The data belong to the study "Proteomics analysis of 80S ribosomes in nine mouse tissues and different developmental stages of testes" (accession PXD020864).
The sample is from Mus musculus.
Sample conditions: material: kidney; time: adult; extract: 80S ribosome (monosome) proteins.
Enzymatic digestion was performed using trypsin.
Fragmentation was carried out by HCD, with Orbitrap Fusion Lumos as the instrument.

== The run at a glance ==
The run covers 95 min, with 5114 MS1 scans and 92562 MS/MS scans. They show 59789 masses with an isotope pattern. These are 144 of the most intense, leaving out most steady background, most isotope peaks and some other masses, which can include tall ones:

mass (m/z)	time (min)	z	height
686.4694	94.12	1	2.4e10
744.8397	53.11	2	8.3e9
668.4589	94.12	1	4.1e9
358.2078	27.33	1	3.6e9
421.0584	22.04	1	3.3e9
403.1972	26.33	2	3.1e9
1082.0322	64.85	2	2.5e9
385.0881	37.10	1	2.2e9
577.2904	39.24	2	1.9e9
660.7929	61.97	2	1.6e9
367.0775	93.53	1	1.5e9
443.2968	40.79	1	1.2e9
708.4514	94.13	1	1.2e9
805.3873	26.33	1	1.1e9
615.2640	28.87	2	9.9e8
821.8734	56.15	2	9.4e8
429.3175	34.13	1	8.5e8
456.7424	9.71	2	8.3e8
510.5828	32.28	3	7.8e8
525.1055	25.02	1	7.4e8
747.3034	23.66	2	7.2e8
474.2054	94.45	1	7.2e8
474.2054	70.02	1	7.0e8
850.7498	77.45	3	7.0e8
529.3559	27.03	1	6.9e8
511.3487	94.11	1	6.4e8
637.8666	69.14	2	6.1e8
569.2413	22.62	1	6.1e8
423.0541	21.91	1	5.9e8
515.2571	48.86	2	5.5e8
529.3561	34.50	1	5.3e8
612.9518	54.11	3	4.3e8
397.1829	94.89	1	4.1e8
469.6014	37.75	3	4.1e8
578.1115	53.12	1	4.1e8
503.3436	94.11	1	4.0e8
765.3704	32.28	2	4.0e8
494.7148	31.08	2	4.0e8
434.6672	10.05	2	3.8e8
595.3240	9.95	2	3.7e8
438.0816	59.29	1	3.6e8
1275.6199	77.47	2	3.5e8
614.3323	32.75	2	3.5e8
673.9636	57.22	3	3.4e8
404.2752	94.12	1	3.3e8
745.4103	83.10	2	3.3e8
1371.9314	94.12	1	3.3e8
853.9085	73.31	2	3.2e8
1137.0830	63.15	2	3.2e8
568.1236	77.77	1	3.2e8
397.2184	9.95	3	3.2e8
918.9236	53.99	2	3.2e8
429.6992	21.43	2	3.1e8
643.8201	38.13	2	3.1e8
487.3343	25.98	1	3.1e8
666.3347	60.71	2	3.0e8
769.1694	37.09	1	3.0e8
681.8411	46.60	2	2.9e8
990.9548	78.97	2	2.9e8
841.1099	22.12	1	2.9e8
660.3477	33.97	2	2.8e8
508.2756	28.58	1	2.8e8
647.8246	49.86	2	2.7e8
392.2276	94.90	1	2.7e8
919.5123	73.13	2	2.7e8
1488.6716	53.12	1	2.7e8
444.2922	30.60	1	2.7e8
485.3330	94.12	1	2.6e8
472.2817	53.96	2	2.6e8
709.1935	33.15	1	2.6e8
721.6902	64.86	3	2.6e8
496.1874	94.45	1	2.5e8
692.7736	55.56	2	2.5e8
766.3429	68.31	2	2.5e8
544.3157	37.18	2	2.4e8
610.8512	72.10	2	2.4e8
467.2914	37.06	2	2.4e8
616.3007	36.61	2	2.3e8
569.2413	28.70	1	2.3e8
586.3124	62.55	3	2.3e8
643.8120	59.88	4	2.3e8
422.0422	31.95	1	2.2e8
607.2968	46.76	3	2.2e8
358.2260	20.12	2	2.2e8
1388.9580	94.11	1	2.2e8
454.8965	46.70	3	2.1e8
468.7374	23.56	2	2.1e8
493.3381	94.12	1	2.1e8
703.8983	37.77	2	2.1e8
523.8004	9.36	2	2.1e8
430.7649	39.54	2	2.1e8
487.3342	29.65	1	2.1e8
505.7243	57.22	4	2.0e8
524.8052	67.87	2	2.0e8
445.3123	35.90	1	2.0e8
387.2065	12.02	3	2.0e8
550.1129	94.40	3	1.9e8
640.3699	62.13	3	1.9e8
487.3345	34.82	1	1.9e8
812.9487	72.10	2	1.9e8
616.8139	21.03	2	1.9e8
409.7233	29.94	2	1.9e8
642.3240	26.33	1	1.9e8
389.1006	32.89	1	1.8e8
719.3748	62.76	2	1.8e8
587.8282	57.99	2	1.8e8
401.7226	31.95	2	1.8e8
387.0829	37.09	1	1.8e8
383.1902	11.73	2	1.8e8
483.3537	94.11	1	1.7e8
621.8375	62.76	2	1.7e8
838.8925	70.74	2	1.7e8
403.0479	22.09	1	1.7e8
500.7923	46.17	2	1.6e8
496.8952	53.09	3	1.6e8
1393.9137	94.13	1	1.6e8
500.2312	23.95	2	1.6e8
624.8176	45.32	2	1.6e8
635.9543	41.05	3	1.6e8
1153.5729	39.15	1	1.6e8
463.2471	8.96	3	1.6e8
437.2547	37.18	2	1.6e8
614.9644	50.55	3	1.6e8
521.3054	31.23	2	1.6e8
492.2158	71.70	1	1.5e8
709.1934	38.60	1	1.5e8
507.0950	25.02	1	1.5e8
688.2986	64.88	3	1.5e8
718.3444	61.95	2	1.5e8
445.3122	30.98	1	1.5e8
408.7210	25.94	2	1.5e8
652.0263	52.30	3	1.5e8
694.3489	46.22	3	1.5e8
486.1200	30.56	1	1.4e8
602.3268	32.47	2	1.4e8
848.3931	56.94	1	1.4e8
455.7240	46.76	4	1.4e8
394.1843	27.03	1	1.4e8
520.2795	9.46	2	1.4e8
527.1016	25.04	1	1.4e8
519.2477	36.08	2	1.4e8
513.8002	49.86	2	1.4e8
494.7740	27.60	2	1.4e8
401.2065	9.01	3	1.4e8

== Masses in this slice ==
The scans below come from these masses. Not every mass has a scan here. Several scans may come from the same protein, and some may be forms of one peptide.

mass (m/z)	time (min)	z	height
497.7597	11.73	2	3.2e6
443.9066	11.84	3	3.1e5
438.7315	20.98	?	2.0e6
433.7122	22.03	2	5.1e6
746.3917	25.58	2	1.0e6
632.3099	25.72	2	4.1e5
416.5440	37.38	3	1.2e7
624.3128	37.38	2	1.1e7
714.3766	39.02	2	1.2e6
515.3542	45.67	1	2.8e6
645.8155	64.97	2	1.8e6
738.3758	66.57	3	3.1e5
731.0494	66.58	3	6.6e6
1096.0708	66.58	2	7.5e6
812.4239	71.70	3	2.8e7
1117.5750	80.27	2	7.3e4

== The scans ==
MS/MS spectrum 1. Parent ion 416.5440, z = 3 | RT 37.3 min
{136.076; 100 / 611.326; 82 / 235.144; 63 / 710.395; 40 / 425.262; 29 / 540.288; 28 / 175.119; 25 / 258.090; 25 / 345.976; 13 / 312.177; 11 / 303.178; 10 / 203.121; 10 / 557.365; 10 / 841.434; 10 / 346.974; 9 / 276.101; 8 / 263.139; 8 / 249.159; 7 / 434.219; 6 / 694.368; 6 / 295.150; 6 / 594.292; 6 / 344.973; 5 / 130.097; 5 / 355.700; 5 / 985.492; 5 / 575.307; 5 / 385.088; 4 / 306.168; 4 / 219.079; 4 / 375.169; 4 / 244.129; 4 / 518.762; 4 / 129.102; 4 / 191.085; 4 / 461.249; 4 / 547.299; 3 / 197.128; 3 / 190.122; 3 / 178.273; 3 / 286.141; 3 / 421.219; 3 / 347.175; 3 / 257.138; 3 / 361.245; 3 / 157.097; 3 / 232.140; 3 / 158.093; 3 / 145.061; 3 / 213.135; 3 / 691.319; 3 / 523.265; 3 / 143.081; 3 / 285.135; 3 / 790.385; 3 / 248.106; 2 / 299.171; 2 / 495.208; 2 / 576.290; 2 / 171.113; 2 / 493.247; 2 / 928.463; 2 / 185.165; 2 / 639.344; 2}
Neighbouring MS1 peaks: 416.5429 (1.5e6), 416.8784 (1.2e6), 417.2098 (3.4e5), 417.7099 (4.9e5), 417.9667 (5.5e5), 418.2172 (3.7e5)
Peptide matches:
* YVGSMVADIHR (99%)
Source protein: Fructose-1,6-bisphosphatase 1 (Fbp1, Q9QXD6)
Fragment ions: 136.076 imm(Y), 611.326 y5, 235.144 a2, 710.395 y6, 425.262 y3, 540.288 y4, 175.119 y1, 258.090 int. GSM-18, 312.177 y2, 841.434 y7, 276.101 int. GSM, 263.139 b2, 295.150 y2-17, 355.700 y6(2+), 985.492 y9, 306.168 y5(2+), 219.079 int. SM, 375.169 int. VGSM, 244.129 int. VGS, 129.102 int. VG-28, 191.085 int. SM-28, 286.141 int. VAD, 421.219 y7(2+), 157.097 int. VG, 158.093 y1-17, 145.061 int. GS, 213.135 y3(2+), 523.265 y4-17, 171.113 int. VA, 493.247 y9(2+), 928.463 y8

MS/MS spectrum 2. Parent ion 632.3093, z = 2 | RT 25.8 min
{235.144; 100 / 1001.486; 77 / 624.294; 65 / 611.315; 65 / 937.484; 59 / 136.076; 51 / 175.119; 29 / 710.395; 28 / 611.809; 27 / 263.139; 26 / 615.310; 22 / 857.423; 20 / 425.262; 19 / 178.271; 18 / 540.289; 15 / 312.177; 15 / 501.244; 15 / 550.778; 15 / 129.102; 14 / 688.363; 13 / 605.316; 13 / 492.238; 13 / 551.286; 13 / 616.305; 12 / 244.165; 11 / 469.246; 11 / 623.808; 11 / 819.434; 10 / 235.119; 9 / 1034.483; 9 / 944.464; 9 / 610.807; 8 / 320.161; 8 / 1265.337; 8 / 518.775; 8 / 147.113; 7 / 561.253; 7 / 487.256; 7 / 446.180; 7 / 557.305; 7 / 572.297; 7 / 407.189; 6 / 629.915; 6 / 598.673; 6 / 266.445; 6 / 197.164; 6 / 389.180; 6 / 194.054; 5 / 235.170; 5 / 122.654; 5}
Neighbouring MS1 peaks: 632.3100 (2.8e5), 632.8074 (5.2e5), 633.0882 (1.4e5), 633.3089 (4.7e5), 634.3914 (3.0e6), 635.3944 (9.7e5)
Relative to scan 1, the neutral mass is about 15.99 Da heavier. Shared peaks include scan 1's b2, y1, y2, y3, y4 and y6. Shifted by that mass, divided by the ion's charge: scan 1's y7 to 857.423, y8 to 944.464, y9 to 1001.486, y9(2+) to 501.244.
Peptide matches:
* YVGSM[Oxidation]VADIHR (99%)
Source protein: Fructose-1,6-bisphosphatase 1 (Fbp1, Q9QXD6)
Fragment ions: 235.144 a2, 1001.486 y9, 937.484 y9-64, 136.076 imm(Y), 175.119 y1, 710.395 y6, 263.139 b2, 857.423 y7, 425.262 y3, 540.289 y4, 312.177 y2, 501.244 y9(2+), 550.778 y10(2+), 492.238 y9-18(2+), 469.246 y9-64(2+), 944.464 y8, 320.161 b3, 407.189 b4, 389.180 b4-18

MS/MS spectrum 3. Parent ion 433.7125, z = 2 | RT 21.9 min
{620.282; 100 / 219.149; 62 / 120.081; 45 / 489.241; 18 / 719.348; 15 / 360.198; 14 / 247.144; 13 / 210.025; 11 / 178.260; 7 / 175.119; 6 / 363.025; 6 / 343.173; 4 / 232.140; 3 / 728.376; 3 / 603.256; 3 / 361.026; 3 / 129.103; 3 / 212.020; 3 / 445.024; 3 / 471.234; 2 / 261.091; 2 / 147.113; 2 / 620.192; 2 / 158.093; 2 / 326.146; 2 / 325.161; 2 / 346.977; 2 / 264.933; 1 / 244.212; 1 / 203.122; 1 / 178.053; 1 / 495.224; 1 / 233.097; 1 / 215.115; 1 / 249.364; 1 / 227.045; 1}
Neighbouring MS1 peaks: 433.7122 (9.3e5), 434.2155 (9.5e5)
Peptide matches:
* FVMEQGR (99%)
Source protein: Fructose-1,6-bisphosphatase 1 (Fbp1, Q9QXD6)
Fragment ions: 620.282 y5, 219.149 a2, 120.081 imm(F), 489.241 y4, 719.348 y6, 360.198 y3, 247.144 b2, 175.119 y1, 343.173 y3-17, 232.140 y2, 603.256 y5-17, 471.234 y4-18, 261.091 int. ME, 158.093 y1-17, 233.097 int. ME-28, 215.115 y2-17

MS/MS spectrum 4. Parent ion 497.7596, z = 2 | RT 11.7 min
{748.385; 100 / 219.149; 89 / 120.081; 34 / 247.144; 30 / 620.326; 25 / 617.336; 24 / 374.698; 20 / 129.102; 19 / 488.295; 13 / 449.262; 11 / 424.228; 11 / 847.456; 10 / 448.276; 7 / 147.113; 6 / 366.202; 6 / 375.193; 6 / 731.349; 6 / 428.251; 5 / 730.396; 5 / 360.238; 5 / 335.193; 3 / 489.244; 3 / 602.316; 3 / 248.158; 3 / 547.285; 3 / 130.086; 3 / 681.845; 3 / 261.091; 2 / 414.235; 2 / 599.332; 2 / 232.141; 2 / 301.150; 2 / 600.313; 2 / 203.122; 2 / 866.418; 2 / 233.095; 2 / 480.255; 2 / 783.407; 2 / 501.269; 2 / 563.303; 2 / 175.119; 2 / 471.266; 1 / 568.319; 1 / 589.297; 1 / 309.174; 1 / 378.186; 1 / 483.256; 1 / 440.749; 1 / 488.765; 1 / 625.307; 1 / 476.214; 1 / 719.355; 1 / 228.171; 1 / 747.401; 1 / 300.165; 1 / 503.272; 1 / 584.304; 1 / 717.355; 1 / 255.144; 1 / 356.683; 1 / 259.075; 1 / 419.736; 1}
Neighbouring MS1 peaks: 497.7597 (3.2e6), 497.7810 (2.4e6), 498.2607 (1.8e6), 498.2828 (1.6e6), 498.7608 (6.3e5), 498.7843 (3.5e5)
Against scan 3, the neutral mass is about 128.09 Da heavier. Recurring here: that scan's b2. Moved by the same mass: that scan's y2 to 360.238 (y3 here), y3 to 488.295 (y4 here), y4 to 617.336 (y5 here), y5 to 748.385 (y6 here), y6 to 847.456 (y7 here).
Peptide matches:
* FVMEQGRK (99%)
Source protein: Fructose-1,6-bisphosphatase 1 (Fbp1, Q9QXD6)
Fragment ions: 748.385 y6, 219.149 a2, 120.081 imm(F), 247.144 b2, 617.336 y5, 374.698 y6(2+), 129.102 y1-18, 488.295 y4, 424.228 y7(2+), 847.456 y7, 147.113 y1, 731.349 y6-17, 360.238 y3, 489.244 precursor-17(2+), 130.086 y1-17, 261.091 int. ME, 599.332 y5-18, 600.313 y5-17, 233.095 int. ME-28, 471.266 y4-17, 309.174 y5(2+), 378.186 b3, 488.765 precursor-18(2+), 300.165 y5-18(2+)
Another precursor seems to contribute: FVKGDISTK, charge 2, m/z 497.78; its peaks: 335.193 y3, 448.276 y4, 563.303 y5, 620.326 y6, 747.401 b7

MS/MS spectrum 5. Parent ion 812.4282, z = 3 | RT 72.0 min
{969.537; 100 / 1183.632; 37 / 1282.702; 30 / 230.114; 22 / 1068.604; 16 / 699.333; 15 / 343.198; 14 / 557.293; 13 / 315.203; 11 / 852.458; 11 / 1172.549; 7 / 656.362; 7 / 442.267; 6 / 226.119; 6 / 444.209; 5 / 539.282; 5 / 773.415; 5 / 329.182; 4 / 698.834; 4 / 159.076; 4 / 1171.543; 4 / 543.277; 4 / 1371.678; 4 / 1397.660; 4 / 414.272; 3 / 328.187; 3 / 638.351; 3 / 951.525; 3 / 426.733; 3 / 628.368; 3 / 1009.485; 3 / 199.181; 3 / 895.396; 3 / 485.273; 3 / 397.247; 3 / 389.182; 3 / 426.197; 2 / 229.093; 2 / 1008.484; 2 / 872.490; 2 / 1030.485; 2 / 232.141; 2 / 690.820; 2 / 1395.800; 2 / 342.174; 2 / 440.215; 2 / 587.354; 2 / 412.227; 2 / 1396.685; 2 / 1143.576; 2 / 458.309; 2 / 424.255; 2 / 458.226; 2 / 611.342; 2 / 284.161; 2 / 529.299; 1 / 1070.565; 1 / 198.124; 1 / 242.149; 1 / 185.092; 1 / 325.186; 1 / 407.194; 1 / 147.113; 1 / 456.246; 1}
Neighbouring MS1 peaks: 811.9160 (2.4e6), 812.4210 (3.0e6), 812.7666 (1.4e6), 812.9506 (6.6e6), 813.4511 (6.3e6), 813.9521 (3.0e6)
Peptide matches:
* [Carbamyl]-AGGLATTGDKDILDIVPTEIHQK (30%)
Source protein: Fructose-1,6-bisphosphatase 1 (Fbp1, Q9QXD6), if the peptide is right
Fragment ions: 852.458 y7, 1371.678 b14, 638.351 y11-17(2+), 951.525 y8, 426.733 y7(2+), 229.093 b3, 1030.485 b11, 342.174 b4, 412.227 y3, 1143.576 b12, 458.226 b10(2+), 147.113 y1

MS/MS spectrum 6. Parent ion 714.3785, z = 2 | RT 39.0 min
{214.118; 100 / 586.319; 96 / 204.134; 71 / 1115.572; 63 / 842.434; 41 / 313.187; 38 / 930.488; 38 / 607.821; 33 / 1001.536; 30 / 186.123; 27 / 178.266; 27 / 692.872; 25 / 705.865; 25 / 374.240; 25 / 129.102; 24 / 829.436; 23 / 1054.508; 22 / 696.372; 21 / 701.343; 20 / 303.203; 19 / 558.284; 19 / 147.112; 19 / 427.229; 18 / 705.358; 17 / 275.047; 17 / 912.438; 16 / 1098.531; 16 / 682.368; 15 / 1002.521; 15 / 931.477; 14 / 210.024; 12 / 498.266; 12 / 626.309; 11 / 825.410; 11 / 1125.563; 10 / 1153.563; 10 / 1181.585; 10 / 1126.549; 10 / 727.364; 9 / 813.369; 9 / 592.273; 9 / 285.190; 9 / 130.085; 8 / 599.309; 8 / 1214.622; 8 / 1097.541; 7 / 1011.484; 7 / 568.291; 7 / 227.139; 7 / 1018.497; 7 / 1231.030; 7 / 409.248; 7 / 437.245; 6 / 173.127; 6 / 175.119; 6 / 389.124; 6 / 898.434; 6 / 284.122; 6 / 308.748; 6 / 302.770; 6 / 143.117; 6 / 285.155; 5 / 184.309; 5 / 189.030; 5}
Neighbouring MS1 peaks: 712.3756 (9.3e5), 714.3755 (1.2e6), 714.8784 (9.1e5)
Peptide matches:
* [Carbamyl]-GIVNATKDPDAVGK (90%)
Source protein: NADH dehydrogenase [ubiquinone] 1 alpha subcomplex subunit 9, mitochondrial (Ndufa9, Q9DC69)
Fragment ions: 214.118 b2, 586.319 y6, 204.134 y2, 1115.572 y11, 842.434 b8, 313.187 b3, 930.488 y9, 607.821 y12(2+), 186.123 a2, 705.865 precursor-17(2+), 374.240 y4, 129.102 y1-18, 829.436 y8, 1054.508 b10, 701.343 y7, 303.203 y3, 558.284 y11(2+), 147.112 y1, 427.229 b4, 1098.531 y11-17, 498.266 b5, 825.410 b8-17, 1125.563 b11, 285.190 a3, 130.085 y1-17, 599.309 b6, 284.122 int. PDA, 285.155 int. VNA

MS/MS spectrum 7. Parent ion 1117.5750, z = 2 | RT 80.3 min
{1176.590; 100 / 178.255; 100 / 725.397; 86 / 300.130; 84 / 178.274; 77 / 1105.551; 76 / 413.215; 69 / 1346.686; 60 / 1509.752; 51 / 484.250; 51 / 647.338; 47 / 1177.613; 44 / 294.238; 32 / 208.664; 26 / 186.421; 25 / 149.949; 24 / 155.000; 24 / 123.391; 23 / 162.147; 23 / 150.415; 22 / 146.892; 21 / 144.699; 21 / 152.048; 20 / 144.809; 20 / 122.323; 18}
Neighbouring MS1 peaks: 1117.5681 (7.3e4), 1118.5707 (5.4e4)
Peptide matches:
* [Carbamyl]-QAGIAQLYGIAGSTNVTGDQVK (40%)
Source protein: Fructose-1,6-bisphosphatase 1 (Fbp1, Q9QXD6), if the peptide is right
Fragment ions: 1176.590 y12, 725.397 b7, 300.130 b3, 1105.551 y11, 413.215 b4, 1346.686 y14, 1509.752 y15, 484.250 b5, 647.338 y6

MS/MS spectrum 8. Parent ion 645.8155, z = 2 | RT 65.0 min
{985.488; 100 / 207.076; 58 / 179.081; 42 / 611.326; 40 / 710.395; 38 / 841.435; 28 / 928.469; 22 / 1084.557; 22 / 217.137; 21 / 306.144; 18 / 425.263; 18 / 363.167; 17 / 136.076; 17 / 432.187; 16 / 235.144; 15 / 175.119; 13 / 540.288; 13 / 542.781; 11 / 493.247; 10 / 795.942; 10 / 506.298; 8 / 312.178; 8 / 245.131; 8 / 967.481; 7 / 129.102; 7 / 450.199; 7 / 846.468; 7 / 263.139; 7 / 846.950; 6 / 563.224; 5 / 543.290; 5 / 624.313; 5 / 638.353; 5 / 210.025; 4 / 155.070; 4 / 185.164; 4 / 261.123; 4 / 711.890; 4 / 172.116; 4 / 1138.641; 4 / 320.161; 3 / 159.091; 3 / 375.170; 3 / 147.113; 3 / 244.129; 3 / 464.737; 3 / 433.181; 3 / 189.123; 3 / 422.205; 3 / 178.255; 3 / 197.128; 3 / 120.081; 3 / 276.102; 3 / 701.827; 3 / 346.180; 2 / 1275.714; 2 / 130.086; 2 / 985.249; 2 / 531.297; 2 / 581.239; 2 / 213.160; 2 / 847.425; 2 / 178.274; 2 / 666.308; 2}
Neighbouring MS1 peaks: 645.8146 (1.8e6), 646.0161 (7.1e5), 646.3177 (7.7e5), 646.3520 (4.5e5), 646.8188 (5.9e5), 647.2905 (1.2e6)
Compared with scan 1, this peptide measures about 43.01 Da heavier. Recurring here: scan 1's y3, y4, y5, y6, y7, y8, y9 and y9(2+). Shifted by that mass: that scan's b2 to 306.144.
Peptide matches:
* [Carbamyl]-YVGSMVADIHR (90%)
Source protein: Fructose-1,6-bisphosphatase 1 (Fbp1, Q9QXD6)
Fragment ions: 985.488 y9, 207.076 b1, 179.081 a1, 611.326 y5, 710.395 y6, 841.435 y7, 928.469 y8, 1084.557 y10, 306.144 b2, 425.263 y3, 363.167 b3, 136.076 imm(Y), 432.187 b4-18, 175.119 y1, 540.288 y4, 542.781 y10(2+), 493.247 y9(2+), 312.178 y2, 967.481 y9-18, 450.199 b4, 563.224 b5-18, 375.170 int. VGSM, 244.129 int. VGS, 464.737 y8(2+), 422.205 a4, 276.102 int. GSM, 581.239 b5

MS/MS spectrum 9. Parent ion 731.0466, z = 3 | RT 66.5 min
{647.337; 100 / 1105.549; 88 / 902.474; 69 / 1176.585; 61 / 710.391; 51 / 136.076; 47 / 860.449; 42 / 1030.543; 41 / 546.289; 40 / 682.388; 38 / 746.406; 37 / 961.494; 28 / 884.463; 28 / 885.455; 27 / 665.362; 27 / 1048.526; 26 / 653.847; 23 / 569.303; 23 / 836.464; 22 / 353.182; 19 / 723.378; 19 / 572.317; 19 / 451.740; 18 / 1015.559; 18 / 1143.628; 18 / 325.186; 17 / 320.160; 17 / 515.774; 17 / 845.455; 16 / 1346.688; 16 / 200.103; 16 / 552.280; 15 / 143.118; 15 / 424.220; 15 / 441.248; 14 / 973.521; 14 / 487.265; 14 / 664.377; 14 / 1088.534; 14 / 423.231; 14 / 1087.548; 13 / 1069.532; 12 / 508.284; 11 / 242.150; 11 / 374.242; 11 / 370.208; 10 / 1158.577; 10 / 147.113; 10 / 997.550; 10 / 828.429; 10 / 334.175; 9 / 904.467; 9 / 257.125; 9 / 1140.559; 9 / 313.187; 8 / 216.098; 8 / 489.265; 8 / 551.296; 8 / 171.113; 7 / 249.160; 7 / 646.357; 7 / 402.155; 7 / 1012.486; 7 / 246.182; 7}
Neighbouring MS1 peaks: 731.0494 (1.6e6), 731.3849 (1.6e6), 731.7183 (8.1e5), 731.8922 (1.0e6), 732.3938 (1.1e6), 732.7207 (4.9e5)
Peptide matches:
* QAGIAQLYGIAGSTNVTGDQVK (99%)
Source protein: Fructose-1,6-bisphosphatase 1 (Fbp1, Q9QXD6)
Fragment ions: 647.337 y6, 1105.549 y11, 902.474 b9, 1176.585 y12, 136.076 imm(Y), 860.449 y8, 546.289 y5, 682.388 b7, 746.406 y7, 961.494 y9, 884.463 b9-18, 885.455 b9-17, 665.362 b7-17, 1048.526 y10, 569.303 b6, 353.182 b4-17, 1015.559 b10, 1143.628 b12, 845.455 b8, 1346.688 y14, 200.103 b2, 552.280 b6-17, 143.118 int. GI-28, 424.220 b5-17, 441.248 b5, 664.377 b7-18, 1088.534 y11-17, 423.231 b5-18, 1087.548 y11-18, 242.150 int. QL, 374.242 y3, 370.208 b4, 1158.577 y12-18, 147.113 y1, 997.550 b10-18, 828.429 b8-17, 334.175 int. LYG, 257.125 b3, 313.187 int. IAQ, 216.098 int. TN, 489.265 y4, 551.296 b6-18, 171.113 int. GI, 246.182 y2

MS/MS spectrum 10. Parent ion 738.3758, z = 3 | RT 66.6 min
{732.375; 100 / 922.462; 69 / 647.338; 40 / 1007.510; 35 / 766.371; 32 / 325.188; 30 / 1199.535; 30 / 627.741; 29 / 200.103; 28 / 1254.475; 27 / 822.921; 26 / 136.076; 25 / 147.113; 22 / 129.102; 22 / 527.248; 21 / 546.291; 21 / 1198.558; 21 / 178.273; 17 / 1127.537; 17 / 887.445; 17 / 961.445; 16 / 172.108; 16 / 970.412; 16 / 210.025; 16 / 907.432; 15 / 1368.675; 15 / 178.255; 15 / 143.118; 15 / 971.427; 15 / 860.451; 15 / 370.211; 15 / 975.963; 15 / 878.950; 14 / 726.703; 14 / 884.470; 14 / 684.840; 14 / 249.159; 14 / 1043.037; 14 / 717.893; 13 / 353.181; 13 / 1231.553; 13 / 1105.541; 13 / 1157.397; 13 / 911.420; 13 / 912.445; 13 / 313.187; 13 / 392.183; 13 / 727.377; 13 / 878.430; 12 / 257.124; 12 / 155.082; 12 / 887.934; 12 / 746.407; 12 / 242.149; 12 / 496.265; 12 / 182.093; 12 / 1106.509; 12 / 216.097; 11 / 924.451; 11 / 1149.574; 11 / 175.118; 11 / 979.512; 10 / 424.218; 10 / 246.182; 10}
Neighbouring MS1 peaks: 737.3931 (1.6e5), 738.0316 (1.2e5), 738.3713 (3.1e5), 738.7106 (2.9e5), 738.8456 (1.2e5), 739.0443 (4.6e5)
Peptide matches: unknown

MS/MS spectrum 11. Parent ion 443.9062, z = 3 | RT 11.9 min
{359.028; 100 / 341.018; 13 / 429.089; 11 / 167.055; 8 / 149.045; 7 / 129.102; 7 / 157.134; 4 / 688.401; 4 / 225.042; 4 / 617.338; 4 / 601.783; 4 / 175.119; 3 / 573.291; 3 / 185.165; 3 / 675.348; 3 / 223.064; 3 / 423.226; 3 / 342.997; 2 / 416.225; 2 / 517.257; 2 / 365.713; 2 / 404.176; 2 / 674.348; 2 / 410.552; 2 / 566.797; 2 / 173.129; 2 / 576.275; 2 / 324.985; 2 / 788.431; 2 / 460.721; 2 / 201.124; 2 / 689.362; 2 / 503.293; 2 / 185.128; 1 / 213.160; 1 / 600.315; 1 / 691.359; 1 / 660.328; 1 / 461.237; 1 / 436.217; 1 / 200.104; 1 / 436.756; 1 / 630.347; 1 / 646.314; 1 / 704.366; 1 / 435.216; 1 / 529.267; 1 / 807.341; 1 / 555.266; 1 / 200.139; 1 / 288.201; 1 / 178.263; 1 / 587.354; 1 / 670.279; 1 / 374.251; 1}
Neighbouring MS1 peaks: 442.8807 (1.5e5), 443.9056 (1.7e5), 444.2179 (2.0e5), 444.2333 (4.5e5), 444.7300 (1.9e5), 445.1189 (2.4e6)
Peptide matches:
* AIAQASKEAGVER (90%)
Source protein: NADH dehydrogenase [ubiquinone] 1 alpha subcomplex subunit 9, mitochondrial (Ndufa9, Q9DC69)
Fragment ions: 157.134 a2, 175.119 y1, 573.291 y11(2+), 788.431 y7, 185.128 b2, 660.328 y6, 529.267 y10-17(2+)

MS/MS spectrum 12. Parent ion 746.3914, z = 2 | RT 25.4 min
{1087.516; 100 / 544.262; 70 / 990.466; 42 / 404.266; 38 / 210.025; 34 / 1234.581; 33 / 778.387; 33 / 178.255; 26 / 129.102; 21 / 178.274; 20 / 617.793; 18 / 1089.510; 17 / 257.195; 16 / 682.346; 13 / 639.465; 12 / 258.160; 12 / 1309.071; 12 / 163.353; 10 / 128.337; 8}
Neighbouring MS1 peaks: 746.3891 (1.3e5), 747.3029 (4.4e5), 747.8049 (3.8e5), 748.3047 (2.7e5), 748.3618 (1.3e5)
Peptide matches:
* KKFPPDGSAPYGAR at M+1 (90%)
Source protein: Fructose-1,6-bisphosphatase 1 (Fbp1, Q9QXD6)
Fragment ions: 1087.516 y11, 544.262 y11(2+), 990.466 y10, 404.266 b3, 1234.581 y12, 778.387 y8, 617.793 y12(2+), 257.195 b2

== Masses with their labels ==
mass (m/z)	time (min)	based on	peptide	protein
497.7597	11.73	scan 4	FVMEQGRK	Fbp1
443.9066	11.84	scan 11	AIAQASKEAGVER	Ndufa9
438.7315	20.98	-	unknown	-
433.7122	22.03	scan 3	FVMEQGR	Fbp1
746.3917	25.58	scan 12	KKFPPDGSAPYGAR at M+1	Fbp1
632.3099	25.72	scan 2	YVGSM[Oxidation]VADIHR	Fbp1
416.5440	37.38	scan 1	YVGSMVADIHR	Fbp1
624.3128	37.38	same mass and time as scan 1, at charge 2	YVGSMVADIHR	Fbp1
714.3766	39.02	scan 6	[Carbamyl]-GIVNATKDPDAVGK	Ndufa9
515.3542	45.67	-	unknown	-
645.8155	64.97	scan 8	[Carbamyl]-YVGSMVADIHR	Fbp1
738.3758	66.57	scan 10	unknown	-
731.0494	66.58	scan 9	QAGIAQLYGIAGSTNVTGDQVK	Fbp1
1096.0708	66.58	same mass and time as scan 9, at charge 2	QAGIAQLYGIAGSTNVTGDQVK	Fbp1
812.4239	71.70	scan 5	[Carbamyl]-AGGLATTGDKDILDIVPTEIHQK (only a guess)	Fbp1, if the peptide is right
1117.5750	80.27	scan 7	[Carbamyl]-QAGIAQLYGIAGSTNVTGDQVK (only a guess)	Fbp1, if the peptide is right

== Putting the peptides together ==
- Scans 1, 2, 3, 4, 8, 9 and 12: 5 peptides of Fructose-1,6-bisphosphatase 1 (Fbp1, Q9QXD6). These scans cover residues 17-24, 51-72 and 231-255 of its 338 residues. Scans 5 and 7 may belong here too.
- Scans 6 and 11: 2 peptides of NADH dehydrogenase [ubiquinone] 1 alpha subcomplex subunit 9, mitochondrial (Ndufa9, Q9DC69). These scans cover residues 151-163 and 248-261 of its 377 residues.